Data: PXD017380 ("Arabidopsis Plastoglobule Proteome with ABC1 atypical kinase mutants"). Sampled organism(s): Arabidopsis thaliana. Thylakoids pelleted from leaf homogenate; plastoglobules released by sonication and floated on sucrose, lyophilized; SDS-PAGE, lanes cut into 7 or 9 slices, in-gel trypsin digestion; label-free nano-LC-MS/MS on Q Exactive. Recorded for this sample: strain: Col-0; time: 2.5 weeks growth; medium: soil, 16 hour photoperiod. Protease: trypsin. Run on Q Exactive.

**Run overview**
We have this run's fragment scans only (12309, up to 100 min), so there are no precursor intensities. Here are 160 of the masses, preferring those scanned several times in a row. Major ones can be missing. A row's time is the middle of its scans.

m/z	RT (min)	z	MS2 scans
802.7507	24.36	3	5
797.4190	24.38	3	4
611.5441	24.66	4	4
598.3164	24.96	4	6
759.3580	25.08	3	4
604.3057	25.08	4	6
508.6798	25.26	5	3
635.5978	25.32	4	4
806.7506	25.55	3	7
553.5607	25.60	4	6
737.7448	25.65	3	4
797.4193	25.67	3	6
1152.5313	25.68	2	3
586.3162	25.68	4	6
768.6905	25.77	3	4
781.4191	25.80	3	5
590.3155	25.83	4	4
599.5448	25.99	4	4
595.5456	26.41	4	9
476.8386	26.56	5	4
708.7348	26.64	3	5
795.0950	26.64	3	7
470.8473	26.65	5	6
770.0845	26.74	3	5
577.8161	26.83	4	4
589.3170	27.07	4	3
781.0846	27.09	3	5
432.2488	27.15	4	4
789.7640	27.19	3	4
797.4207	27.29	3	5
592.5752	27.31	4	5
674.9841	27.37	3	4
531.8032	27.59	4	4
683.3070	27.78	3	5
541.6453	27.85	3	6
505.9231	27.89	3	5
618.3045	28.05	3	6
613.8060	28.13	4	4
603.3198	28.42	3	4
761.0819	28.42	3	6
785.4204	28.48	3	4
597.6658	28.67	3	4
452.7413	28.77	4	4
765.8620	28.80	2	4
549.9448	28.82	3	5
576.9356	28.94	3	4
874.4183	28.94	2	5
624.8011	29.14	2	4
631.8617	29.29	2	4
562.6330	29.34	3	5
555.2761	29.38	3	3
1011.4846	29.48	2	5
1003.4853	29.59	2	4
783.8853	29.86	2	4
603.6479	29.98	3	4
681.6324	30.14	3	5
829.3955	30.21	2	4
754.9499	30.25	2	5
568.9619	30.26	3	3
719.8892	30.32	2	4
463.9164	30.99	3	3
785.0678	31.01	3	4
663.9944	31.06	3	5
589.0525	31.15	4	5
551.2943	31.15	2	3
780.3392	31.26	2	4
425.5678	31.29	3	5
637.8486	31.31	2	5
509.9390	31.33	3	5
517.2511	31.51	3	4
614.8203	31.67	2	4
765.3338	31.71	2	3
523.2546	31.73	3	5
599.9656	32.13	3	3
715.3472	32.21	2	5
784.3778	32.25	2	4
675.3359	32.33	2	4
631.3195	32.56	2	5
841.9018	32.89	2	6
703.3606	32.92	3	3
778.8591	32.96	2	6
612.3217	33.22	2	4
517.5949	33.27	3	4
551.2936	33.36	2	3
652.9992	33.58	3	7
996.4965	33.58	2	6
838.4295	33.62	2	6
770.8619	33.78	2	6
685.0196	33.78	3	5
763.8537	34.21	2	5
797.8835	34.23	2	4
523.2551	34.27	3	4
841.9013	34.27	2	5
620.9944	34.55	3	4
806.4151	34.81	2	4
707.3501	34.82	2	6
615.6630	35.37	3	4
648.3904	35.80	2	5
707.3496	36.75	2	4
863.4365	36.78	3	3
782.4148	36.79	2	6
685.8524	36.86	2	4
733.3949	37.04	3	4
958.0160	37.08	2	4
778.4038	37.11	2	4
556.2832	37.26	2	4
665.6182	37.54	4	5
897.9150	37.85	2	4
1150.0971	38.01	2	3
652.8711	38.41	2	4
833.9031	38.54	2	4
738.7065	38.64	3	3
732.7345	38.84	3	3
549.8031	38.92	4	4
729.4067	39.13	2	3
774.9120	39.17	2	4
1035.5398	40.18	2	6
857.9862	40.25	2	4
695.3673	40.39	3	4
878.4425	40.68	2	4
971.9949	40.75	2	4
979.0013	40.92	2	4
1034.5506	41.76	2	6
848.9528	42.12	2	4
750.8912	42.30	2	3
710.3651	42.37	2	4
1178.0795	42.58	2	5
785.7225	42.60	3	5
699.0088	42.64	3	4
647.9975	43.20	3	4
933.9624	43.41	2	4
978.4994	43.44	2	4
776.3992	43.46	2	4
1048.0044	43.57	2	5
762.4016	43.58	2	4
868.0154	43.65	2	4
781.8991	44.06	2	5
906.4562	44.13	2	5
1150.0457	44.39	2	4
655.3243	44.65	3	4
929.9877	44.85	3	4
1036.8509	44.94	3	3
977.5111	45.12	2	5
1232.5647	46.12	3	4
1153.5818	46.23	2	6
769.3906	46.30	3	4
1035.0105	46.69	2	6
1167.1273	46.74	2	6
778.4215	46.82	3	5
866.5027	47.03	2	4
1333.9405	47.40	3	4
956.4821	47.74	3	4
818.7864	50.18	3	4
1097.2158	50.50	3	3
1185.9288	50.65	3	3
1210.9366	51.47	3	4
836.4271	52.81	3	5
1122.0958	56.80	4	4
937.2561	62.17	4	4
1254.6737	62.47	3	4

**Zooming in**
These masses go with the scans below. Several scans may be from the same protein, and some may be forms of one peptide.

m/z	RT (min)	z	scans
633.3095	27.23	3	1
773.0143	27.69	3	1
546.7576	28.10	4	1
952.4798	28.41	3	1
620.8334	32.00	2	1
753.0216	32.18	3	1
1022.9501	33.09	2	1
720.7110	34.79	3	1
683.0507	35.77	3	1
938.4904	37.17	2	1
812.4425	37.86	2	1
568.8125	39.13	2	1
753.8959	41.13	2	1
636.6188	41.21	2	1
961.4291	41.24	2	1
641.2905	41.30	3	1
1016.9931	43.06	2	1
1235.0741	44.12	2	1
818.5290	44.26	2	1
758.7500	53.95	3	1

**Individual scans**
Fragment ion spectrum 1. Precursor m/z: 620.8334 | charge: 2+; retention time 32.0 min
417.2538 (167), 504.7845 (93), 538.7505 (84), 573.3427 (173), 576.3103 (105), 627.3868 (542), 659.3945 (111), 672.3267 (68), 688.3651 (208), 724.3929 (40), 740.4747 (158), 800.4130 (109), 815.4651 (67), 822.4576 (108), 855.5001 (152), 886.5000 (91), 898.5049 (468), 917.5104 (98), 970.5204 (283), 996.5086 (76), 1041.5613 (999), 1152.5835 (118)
Top candidate: AQADDLPLVGNK [99%]
From: 2-Cys peroxiredoxin BAS1, chloroplastic (BAS1, Q96291) (or a close relative)
Assigned peaks: 417.2538 = y4+, 576.3103 = y11-H2O++, 627.3868 = y6+, 740.4747 = y7+, 855.5001 = y8+, 970.5204 = y9+, 1041.5613 = y10+, 1152.5835 = y11-NH3+

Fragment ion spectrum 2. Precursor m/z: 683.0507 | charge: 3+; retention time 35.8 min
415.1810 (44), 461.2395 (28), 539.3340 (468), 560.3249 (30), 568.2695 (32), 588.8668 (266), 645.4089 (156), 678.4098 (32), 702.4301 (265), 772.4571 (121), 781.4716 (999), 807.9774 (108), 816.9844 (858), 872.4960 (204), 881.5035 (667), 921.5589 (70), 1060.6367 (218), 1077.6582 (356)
Top candidate: DGIEAGTNLVPVSVPRPVAR [90%]
From: Uncharacterized protein AT4g13220 (F17N18.110, Q9SVQ5)
Assigned peaks: 415.1810 = b4+, 539.3340 = y10++, 588.8668 = y11++, 645.4089 = y12++, 678.4098 = y6-NH3+, 702.4301 = y13++, 772.4571 = y15-H2O++, 781.4716 = y15++, 807.9774 = y16-H2O++, 816.9844 = y16++, 872.4960 = y17-H2O++, 881.5035 = y17++, 1060.6367 = y10-NH3+, 1077.6582 = y10+

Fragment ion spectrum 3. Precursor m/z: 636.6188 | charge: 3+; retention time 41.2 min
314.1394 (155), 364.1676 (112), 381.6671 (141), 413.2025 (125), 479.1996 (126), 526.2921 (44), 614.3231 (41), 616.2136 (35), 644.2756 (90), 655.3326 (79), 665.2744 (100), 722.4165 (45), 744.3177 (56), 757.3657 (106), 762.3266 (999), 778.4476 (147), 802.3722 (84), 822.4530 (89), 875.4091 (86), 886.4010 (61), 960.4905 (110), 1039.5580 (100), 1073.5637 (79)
Top candidate: AC[+57.0215]PTDVLEM[+15.9949]IPWDGC[+57.0215]K [99%]
From: Photosystem I iron-sulfur center (psaC, P62090)
Assigned peaks: 364.1676 = y3+, 381.6671 = y6++, 413.2025 = int(PTDV), 479.1996 = y4+, 526.2921 = int(PTDVL), 644.2756 = b6+, 655.3326 = int(PTDVLE), 665.2744 = y5+, 744.3177 = y6-H2O+, 757.3657 = b7+, 762.3266 = y6+, 875.4091 = y7+, 886.4010 = b8+

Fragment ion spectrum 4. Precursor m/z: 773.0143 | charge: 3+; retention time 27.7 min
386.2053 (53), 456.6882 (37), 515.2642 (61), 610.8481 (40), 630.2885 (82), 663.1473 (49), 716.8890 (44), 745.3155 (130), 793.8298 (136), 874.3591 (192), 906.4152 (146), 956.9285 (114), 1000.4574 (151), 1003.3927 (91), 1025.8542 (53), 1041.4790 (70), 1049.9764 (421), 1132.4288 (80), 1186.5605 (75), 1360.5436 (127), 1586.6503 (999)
Top candidate: AM[+15.9949]VSTPKPELDEEEDDENPR [99%]
From: Tetraspanin-18 (TOM2AH2, Q93XY5)
Assigned peaks: 515.2642 = y4+, 630.2885 = y5+, 745.3155 = y6+, 793.8298 = y13++, 874.3591 = y7+, 906.4152 = y15++, 956.9285 = y16++, 1000.4574 = y17++, 1003.3927 = y8+, 1041.4790 = y18-NH3++, 1049.9764 = y18++, 1132.4288 = y9+, 1360.5436 = y11+, 1586.6503 = y13+

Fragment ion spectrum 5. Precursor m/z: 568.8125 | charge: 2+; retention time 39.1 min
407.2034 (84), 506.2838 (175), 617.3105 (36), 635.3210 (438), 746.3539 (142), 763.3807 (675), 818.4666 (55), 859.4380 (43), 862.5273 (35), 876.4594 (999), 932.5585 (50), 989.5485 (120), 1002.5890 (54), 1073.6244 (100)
Top candidate: FLLQEVMTR [99%]
From: Photosynthetic NDH subunit of lumenal location 3, chloroplastic (PNSL3, Q9SGH4)
Assigned peaks: 407.2034 = y3+, 506.2838 = y4+, 617.3105 = y5-H2O+, 635.3210 = y5+, 746.3539 = y6-NH3+, 763.3807 = y6+, 859.4380 = y7-NH3+, 876.4594 = y7+, 989.5485 = y8+

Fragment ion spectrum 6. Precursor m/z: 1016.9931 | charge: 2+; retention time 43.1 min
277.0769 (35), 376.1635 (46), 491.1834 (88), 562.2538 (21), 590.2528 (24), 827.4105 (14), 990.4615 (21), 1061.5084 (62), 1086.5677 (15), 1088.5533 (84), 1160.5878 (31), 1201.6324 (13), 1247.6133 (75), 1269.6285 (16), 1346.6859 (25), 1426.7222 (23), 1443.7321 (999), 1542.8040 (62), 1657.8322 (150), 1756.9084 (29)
Top candidate: M[+15.9949]EVDVPVSVAYNFYLDR [99%]
From: Polyketide cyclase/dehydrase and lipid transport superfamily protein (At1g02475, Q94K52)
Assigned peaks: 491.1834 = b4+, 562.2538 = a5+, 590.2528 = b5+, 827.4105 = y6+, 1061.5084 = y8+, 1160.5878 = y9+, 1247.6133 = y10+, 1346.6859 = y11+, 1426.7222 = y12-NH3+, 1443.7321 = y12+, 1542.8040 = y13+, 1657.8322 = y14+, 1756.9084 = y15+

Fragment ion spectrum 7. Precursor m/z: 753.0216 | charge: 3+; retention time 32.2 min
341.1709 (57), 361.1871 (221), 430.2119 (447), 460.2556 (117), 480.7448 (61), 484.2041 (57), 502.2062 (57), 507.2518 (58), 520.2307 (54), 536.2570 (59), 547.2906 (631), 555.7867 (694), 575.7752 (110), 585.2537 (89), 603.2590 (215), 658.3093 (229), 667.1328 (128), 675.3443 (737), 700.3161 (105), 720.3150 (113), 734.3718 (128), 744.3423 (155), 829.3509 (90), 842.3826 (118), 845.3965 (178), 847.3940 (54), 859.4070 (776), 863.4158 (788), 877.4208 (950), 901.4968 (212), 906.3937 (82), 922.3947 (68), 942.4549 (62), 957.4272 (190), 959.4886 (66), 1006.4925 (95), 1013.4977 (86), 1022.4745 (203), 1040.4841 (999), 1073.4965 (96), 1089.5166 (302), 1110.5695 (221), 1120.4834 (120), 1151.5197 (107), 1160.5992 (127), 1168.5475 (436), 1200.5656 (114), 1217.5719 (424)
Top candidate: FITKDEEPEQYW[+15.9949]QSVGER [90%]
From: Expressed protein (At2g05310, Q9SJ31)
Assigned peaks: 361.1871 = y3+, 430.2119 = y7-H2O++, 460.2556 = y4+, 480.7448 = b8++, 484.2041 = int(EPEQ), 536.2570 = b9-H2O++, 547.2906 = y5+, 575.7752 = y9-H2O++, 658.3093 = y6-NH3+, 675.3443 = y6+, 734.3718 = b6+, 845.3965 = b7-H2O+, 847.3940 = b13-NH3++, 859.4070 = y7-H2O+, 863.4158 = b7+, 877.4208 = y7+, 942.4549 = b8-H2O+, 1022.4745 = y8-H2O+, 1040.4841 = y8+, 1089.5166 = b9+, 1151.5197 = y9-NH3+, 1168.5475 = y9+, 1200.5656 = b10-NH3+, 1217.5719 = b10+

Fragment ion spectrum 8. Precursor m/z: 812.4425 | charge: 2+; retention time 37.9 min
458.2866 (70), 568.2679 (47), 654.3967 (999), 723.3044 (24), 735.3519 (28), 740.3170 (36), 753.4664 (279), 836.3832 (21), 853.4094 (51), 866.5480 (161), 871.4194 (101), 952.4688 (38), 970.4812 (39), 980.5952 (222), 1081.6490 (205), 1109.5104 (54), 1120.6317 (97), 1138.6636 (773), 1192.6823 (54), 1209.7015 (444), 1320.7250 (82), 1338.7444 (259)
Top candidate: DGIEAGTNLVPVSVPR [99%]
From: Uncharacterized protein AT4g13220 (F17N18.110, Q9SVQ5)
Assigned peaks: 654.3967 = y6+, 753.4664 = y7+, 853.4094 = b9-H2O+, 866.5480 = y8+, 871.4194 = b9+, 970.4812 = b10+, 980.5952 = y9+, 1081.6490 = y10+, 1138.6636 = y11+, 1192.6823 = y12-NH3+, 1209.7015 = y12+, 1320.7250 = y13-H2O+, 1338.7444 = y13+

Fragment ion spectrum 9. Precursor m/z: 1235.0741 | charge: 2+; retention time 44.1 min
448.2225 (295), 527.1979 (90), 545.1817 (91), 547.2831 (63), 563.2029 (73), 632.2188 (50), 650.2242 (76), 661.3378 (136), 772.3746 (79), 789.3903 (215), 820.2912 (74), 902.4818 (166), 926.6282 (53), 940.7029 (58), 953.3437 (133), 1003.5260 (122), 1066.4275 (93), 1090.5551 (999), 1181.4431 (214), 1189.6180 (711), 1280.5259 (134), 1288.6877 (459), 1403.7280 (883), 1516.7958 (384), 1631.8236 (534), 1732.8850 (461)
Top candidate: SGESSDSSTDLDVVSTIQNVWDK [99%]
From: Protein CURVATURE THYLAKOID 1C, chloroplastic (CURT1C, Q9M812)
Assigned peaks: 448.2225 = y3+, 545.1817 = b6-H2O+, 547.2831 = y4+, 563.2029 = b6+, 632.2188 = b7-H2O+, 650.2242 = b7+, 661.3378 = y5+, 772.3746 = y6-NH3+, 789.3903 = y6+, 820.2912 = b9-H2O+, 902.4818 = y7+, 953.3437 = b10+, 1003.5260 = y8+, 1066.4275 = b11+, 1090.5551 = y9+, 1181.4431 = b12+, 1189.6180 = y10+, 1280.5259 = b13+, 1288.6877 = y11+, 1403.7280 = y12+, 1516.7958 = y13+, 1631.8236 = y14+, 1732.8850 = y15+

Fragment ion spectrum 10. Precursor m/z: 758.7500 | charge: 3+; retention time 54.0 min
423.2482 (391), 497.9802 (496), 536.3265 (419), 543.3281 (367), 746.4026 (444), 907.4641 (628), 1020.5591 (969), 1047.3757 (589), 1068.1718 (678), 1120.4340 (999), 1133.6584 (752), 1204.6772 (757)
Top candidate: AQSIATVEQAAALIEELLFEK [60%]
From: Acyl carrier protein 2, chloroplastic (ACP2, P25701), if the peptide is right
Assigned peaks: 907.4641 = y7+, 1020.5591 = y8+, 1133.6584 = y9+, 1204.6772 = y10+

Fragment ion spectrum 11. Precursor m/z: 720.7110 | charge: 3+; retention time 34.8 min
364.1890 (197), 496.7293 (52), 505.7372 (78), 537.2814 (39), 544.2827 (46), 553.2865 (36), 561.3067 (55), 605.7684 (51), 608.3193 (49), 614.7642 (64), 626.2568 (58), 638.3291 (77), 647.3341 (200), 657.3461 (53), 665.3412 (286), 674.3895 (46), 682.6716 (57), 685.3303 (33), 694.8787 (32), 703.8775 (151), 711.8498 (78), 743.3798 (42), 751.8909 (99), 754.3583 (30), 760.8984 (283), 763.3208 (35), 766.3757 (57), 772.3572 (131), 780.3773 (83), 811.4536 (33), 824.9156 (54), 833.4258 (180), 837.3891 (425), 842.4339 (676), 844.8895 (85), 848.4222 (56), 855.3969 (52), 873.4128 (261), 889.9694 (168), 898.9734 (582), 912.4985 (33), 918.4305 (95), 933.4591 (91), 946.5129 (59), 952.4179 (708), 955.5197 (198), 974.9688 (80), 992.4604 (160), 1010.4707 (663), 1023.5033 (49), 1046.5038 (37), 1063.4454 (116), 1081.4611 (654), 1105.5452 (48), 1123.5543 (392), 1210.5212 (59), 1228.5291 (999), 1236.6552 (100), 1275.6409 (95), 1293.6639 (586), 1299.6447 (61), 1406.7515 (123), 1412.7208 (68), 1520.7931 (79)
Top candidate: SYILYNIGLIHTSNGEHTK [99%]
From: Photosystem I assembly protein Ycf3 (ycf3, P61843)
Assigned peaks: 364.1890 = b3+, 496.7293 = y9-H2O++, 505.7372 = y9++, 638.3291 = y12-H2O++, 647.3341 = y12++, 685.3303 = y6+, 703.8775 = y13++, 751.8909 = y14-H2O++, 754.3583 = y7-H2O+, 760.8984 = y14++, 772.3572 = y7+, 833.4258 = y15-H2O++, 842.4339 = y15++, 855.3969 = y8-H2O+, 873.4128 = y8+, 889.9694 = y16-H2O++, 898.9734 = y16++, 946.5129 = y17-H2O++, 955.5197 = y17++, 992.4604 = y9-H2O+, 1010.4707 = y9+, 1105.5452 = y10-H2O+, 1123.5543 = y10+, 1275.6409 = y12-H2O+, 1293.6639 = y12+, 1406.7515 = y13+, 1520.7931 = y14+

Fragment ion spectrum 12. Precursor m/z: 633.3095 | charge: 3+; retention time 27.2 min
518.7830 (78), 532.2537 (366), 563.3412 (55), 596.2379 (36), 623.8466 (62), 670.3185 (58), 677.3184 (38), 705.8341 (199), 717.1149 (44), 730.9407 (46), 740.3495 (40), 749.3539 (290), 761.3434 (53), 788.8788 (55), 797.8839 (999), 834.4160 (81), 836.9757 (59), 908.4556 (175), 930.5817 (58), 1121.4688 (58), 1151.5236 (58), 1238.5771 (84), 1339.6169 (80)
Top candidate: FGVPSATSTTDKTEEEAK [90%]
From: Protein MODIFIER OF SNC1 11 (MOS11, Q9LZ08)
Assigned peaks: 532.2537 = y15+++, 670.3185 = y12++, 705.8341 = y13++, 740.3495 = y14-H2O++, 749.3539 = y14++, 788.8788 = y15-H2O++, 797.8839 = y15++, 834.4160 = y7+, 1151.5236 = y10+, 1238.5771 = y11+, 1339.6169 = y12+

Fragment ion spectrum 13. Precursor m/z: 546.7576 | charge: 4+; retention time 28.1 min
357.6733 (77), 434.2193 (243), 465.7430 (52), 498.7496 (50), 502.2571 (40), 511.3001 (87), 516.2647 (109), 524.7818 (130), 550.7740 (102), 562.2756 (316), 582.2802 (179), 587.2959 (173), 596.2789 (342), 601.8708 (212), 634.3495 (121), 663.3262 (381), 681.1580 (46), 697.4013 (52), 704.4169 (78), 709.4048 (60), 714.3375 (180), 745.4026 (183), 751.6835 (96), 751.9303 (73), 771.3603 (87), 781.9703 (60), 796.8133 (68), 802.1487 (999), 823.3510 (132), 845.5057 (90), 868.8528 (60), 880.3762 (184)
Top candidate: SHSVKIYDTC[+57.0215]IGC[+57.0215]TQC[+57.0215]VR [90%]
From: Photosystem I iron-sulfur center (psaC, P62090)
Assigned peaks: 434.2193 = y3+, 465.7430 = b8++, 516.2647 = b9++, 562.2756 = y4+, 596.2789 = b10++, 663.3262 = y5+, 823.3510 = y6+, 880.3762 = y7+

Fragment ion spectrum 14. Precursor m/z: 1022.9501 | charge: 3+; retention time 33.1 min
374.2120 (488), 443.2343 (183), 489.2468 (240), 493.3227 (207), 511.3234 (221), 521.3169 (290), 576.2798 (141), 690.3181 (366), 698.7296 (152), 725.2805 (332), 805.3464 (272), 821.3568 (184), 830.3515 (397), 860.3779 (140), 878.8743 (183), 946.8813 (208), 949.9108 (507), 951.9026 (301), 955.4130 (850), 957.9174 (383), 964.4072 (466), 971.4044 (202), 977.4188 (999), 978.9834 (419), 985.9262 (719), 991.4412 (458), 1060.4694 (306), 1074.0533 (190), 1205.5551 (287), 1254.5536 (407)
Top candidate: no reliable match

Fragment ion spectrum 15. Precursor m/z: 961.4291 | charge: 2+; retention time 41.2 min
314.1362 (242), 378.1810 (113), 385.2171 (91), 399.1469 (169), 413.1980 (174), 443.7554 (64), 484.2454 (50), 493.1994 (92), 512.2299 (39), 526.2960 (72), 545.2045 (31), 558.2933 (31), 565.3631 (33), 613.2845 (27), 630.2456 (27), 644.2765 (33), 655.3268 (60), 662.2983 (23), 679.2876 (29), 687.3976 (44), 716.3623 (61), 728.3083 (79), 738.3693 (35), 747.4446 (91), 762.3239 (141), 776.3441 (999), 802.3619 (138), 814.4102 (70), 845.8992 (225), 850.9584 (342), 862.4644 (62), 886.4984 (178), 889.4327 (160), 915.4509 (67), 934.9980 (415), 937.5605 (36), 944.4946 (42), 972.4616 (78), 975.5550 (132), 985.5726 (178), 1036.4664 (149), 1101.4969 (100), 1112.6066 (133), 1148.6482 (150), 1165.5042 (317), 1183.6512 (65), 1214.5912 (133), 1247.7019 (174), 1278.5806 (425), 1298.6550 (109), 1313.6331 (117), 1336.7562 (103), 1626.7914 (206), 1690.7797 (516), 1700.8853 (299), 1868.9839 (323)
Against scan 3, this peptide measures about 14.01 Da heavier. The peaks in common include scan 3's b6+. Moved by the same mass: that scan's y3+ to 378.1810, y4+ to 493.1994, y5+ to 679.2876, y6+ to 776.3441, y7+ to 889.4327.
Top candidate: AC[+57.0215]PTDVLEM[+15.9949]IPWDGC[+71.0371]K [75%]
From: Photosystem I iron-sulfur center (psaC, P62090), if the peptide is right
Assigned peaks: 314.1362 = int(PTD), 378.1810 = y3+, 493.1994 = y4+, 545.2045 = b5+, 644.2765 = b6+, 655.3268 = int(PTDVLE), 679.2876 = y5+, 776.3441 = y6+, 845.8992 = y14++, 889.4327 = y7+, 972.4616 = y8-CH4SO+, 1036.4664 = y8+, 1165.5042 = y9+, 1214.5912 = y10-CH4SO+, 1278.5806 = y10+, 1626.7914 = y14-CH4SO+, 1690.7797 = y14+

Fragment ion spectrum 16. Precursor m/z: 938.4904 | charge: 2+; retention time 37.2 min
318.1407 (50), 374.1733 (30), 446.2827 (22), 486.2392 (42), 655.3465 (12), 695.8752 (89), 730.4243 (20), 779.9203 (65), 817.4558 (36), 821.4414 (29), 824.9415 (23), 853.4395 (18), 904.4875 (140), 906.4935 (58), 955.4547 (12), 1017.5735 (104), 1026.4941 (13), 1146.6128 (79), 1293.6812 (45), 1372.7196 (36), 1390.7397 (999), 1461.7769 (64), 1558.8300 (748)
Top candidate: VAM[+15.9949]PAPFEISSGQVTIGR [99%]
From: hypothetical protein (AT9943_LOCUS7317, A0A7G2EBX1)
Assigned peaks: 374.1733 = int(PFE), 486.2392 = b5+, 655.3465 = int(PAPFEI), 695.8752 = y13++, 730.4243 = y7+, 779.9203 = y15++, 817.4558 = y8+, 821.4414 = y16-CH4SO++, 853.4395 = y16++, 904.4875 = y9+, 906.4935 = precursor-CH4SO++, 1017.5735 = y10+, 1146.6128 = y11+, 1293.6812 = y12+, 1372.7196 = y13-H2O+, 1390.7397 = y13+, 1461.7769 = y14+, 1558.8300 = y15+

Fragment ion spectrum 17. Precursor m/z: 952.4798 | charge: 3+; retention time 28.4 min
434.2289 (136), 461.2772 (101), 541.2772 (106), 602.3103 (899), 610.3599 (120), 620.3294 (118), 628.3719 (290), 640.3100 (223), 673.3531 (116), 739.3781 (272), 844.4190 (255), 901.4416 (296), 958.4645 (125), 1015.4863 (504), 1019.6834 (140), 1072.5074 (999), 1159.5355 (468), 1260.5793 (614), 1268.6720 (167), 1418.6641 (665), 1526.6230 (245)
Top candidate: EKLASVPSGGGGGVAVASATSGGGGGGGAPAAESK [90%]
From: a variant or close relative of Large ribosomal subunit protein P2y (RPP2B, Q9SLF7)
Assigned peaks: 434.2289 = y4+, 602.3103 = y6+, 610.3599 = b6-H2O+, 628.3719 = b6+, 673.3531 = y7+, 844.4190 = y10+, 901.4416 = y11+, 958.4645 = y12+, 1015.4863 = y13+, 1072.5074 = y14+, 1159.5355 = y15+, 1260.5793 = y16+, 1418.6641 = y18+

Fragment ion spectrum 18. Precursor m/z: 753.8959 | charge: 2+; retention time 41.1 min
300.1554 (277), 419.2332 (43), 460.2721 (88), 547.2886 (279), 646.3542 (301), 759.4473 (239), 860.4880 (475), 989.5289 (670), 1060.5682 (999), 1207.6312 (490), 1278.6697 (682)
Top candidate: VEAFAETLVSGLDR [99%]
From: PsbP domain-containing protein 3, chloroplastic (PPD3, Q9S720)
Assigned peaks: 300.1554 = b3+, 547.2886 = y5+, 646.3542 = y6+, 759.4473 = y7+, 860.4880 = y8+, 989.5289 = y9+, 1060.5682 = y10+, 1207.6312 = y11+, 1278.6697 = y12+

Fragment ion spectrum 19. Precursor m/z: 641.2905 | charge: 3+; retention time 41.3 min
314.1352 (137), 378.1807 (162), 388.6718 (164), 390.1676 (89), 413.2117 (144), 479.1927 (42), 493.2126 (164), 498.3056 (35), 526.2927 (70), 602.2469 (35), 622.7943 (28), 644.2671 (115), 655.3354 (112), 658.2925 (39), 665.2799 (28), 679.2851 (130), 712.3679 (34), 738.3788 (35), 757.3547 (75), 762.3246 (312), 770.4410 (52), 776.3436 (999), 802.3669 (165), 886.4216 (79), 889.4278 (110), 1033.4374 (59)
Top candidate: AC[+57.0215]PTDVLEM[+15.9949]IPWDGC[+71.0371]K [40%]
From: Photosystem I iron-sulfur center (psaC, P62090), if the peptide is right
Assigned peaks: 314.1352 = int(PTD), 378.1807 = y3+, 388.6718 = y6++, 390.1676 = int(LEM[+15.9949]), 493.2126 = y4+, 644.2671 = b6+, 679.2851 = y5+, 757.3547 = b7+, 776.3436 = y6+, 889.4278 = y7+, 1033.4374 = b9+

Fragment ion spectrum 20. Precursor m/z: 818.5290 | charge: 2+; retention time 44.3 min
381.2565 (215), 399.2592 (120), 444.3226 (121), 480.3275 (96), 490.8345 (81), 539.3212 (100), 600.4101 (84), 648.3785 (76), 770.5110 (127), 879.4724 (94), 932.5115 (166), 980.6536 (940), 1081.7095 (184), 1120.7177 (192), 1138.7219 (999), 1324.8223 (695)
Top candidate: IVVSVGTPLGLGVAILK [99%]
From: Uncharacterized protein PAM68-like (At5g52780, Q9LTD9)
Assigned peaks: 381.2565 = b4-H2O+, 399.2592 = b4+, 444.3226 = y4+, 480.3275 = b5-H2O+, 490.8345 = y10++, 600.4101 = y6+, 770.5110 = y8+, 980.6536 = y10+, 1081.7095 = y11+, 1120.7177 = y12-H2O+, 1138.7219 = y12+, 1324.8223 = y14+

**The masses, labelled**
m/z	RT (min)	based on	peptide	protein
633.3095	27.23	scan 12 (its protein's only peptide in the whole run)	FGVPSATSTTDKTEEEAK	MOS11 (rests on one peptide)
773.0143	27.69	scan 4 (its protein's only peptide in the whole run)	AM[+15.9949]VSTPKPELDEEEDDENPR	TOM2AH2 (rests on one peptide)
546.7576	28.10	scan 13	SHSVKIYDTC[+57.0215]IGC[+57.0215]TQC[+57.0215]VR	psaC
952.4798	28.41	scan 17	EKLASVPSGGGGGVAVASATSGGGGGGGAPAAESK	a variant or close relative of RPP2B
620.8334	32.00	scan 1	AQADDLPLVGNK	BAS1 (or a close relative)
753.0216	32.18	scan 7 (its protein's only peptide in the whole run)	FITKDEEPEQYW[+15.9949]QSVGER	Expressed protein (Q9SJ31) (rests on one peptide)
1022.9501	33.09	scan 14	no label	-
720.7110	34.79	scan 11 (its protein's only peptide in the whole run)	SYILYNIGLIHTSNGEHTK	ycf3 (rests on one peptide)
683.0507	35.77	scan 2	DGIEAGTNLVPVSVPRPVAR	F17N18.110
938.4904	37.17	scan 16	VAM[+15.9949]PAPFEISSGQVTIGR	hypothetical protein (A0A7G2EBX1)
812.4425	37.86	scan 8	DGIEAGTNLVPVSVPR	F17N18.110
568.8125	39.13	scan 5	FLLQEVMTR	PNSL3
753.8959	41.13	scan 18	VEAFAETLVSGLDR	PPD3
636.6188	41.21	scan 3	AC[+57.0215]PTDVLEM[+15.9949]IPWDGC[+57.0215]K	psaC
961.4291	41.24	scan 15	AC[+57.0215]PTDVLEM[+15.9949]IPWDGC[+71.0371]K (uncertain)	psaC, if the peptide is right
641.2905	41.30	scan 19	AC[+57.0215]PTDVLEM[+15.9949]IPWDGC[+71.0371]K (only a guess)	psaC, if the peptide is right
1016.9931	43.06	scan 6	M[+15.9949]EVDVPVSVAYNFYLDR	Polyketide cyclase/dehydrase and lipid transport superfamily protein (Q94K52)
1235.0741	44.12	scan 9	SGESSDSSTDLDVVSTIQNVWDK	CURT1C
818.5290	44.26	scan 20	IVVSVGTPLGLGVAILK	At5g52780
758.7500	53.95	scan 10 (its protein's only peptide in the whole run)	AQSIATVEQAAALIEELLFEK (uncertain)	ACP2, if the peptide is right (rests on one peptide)

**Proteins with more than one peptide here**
- Scans 2 and 8: 2 peptides of Uncharacterized protein AT4g13220 (F17N18.110, Q9SVQ5). These scans cover residues 83-102 of its 180 residues.
- Scans 3 and 13: 2 peptides of Photosystem I iron-sulfur center (psaC, P62090). These scans cover residues 2-35 of its 81 residues. Scans 15 and 19 may belong here too.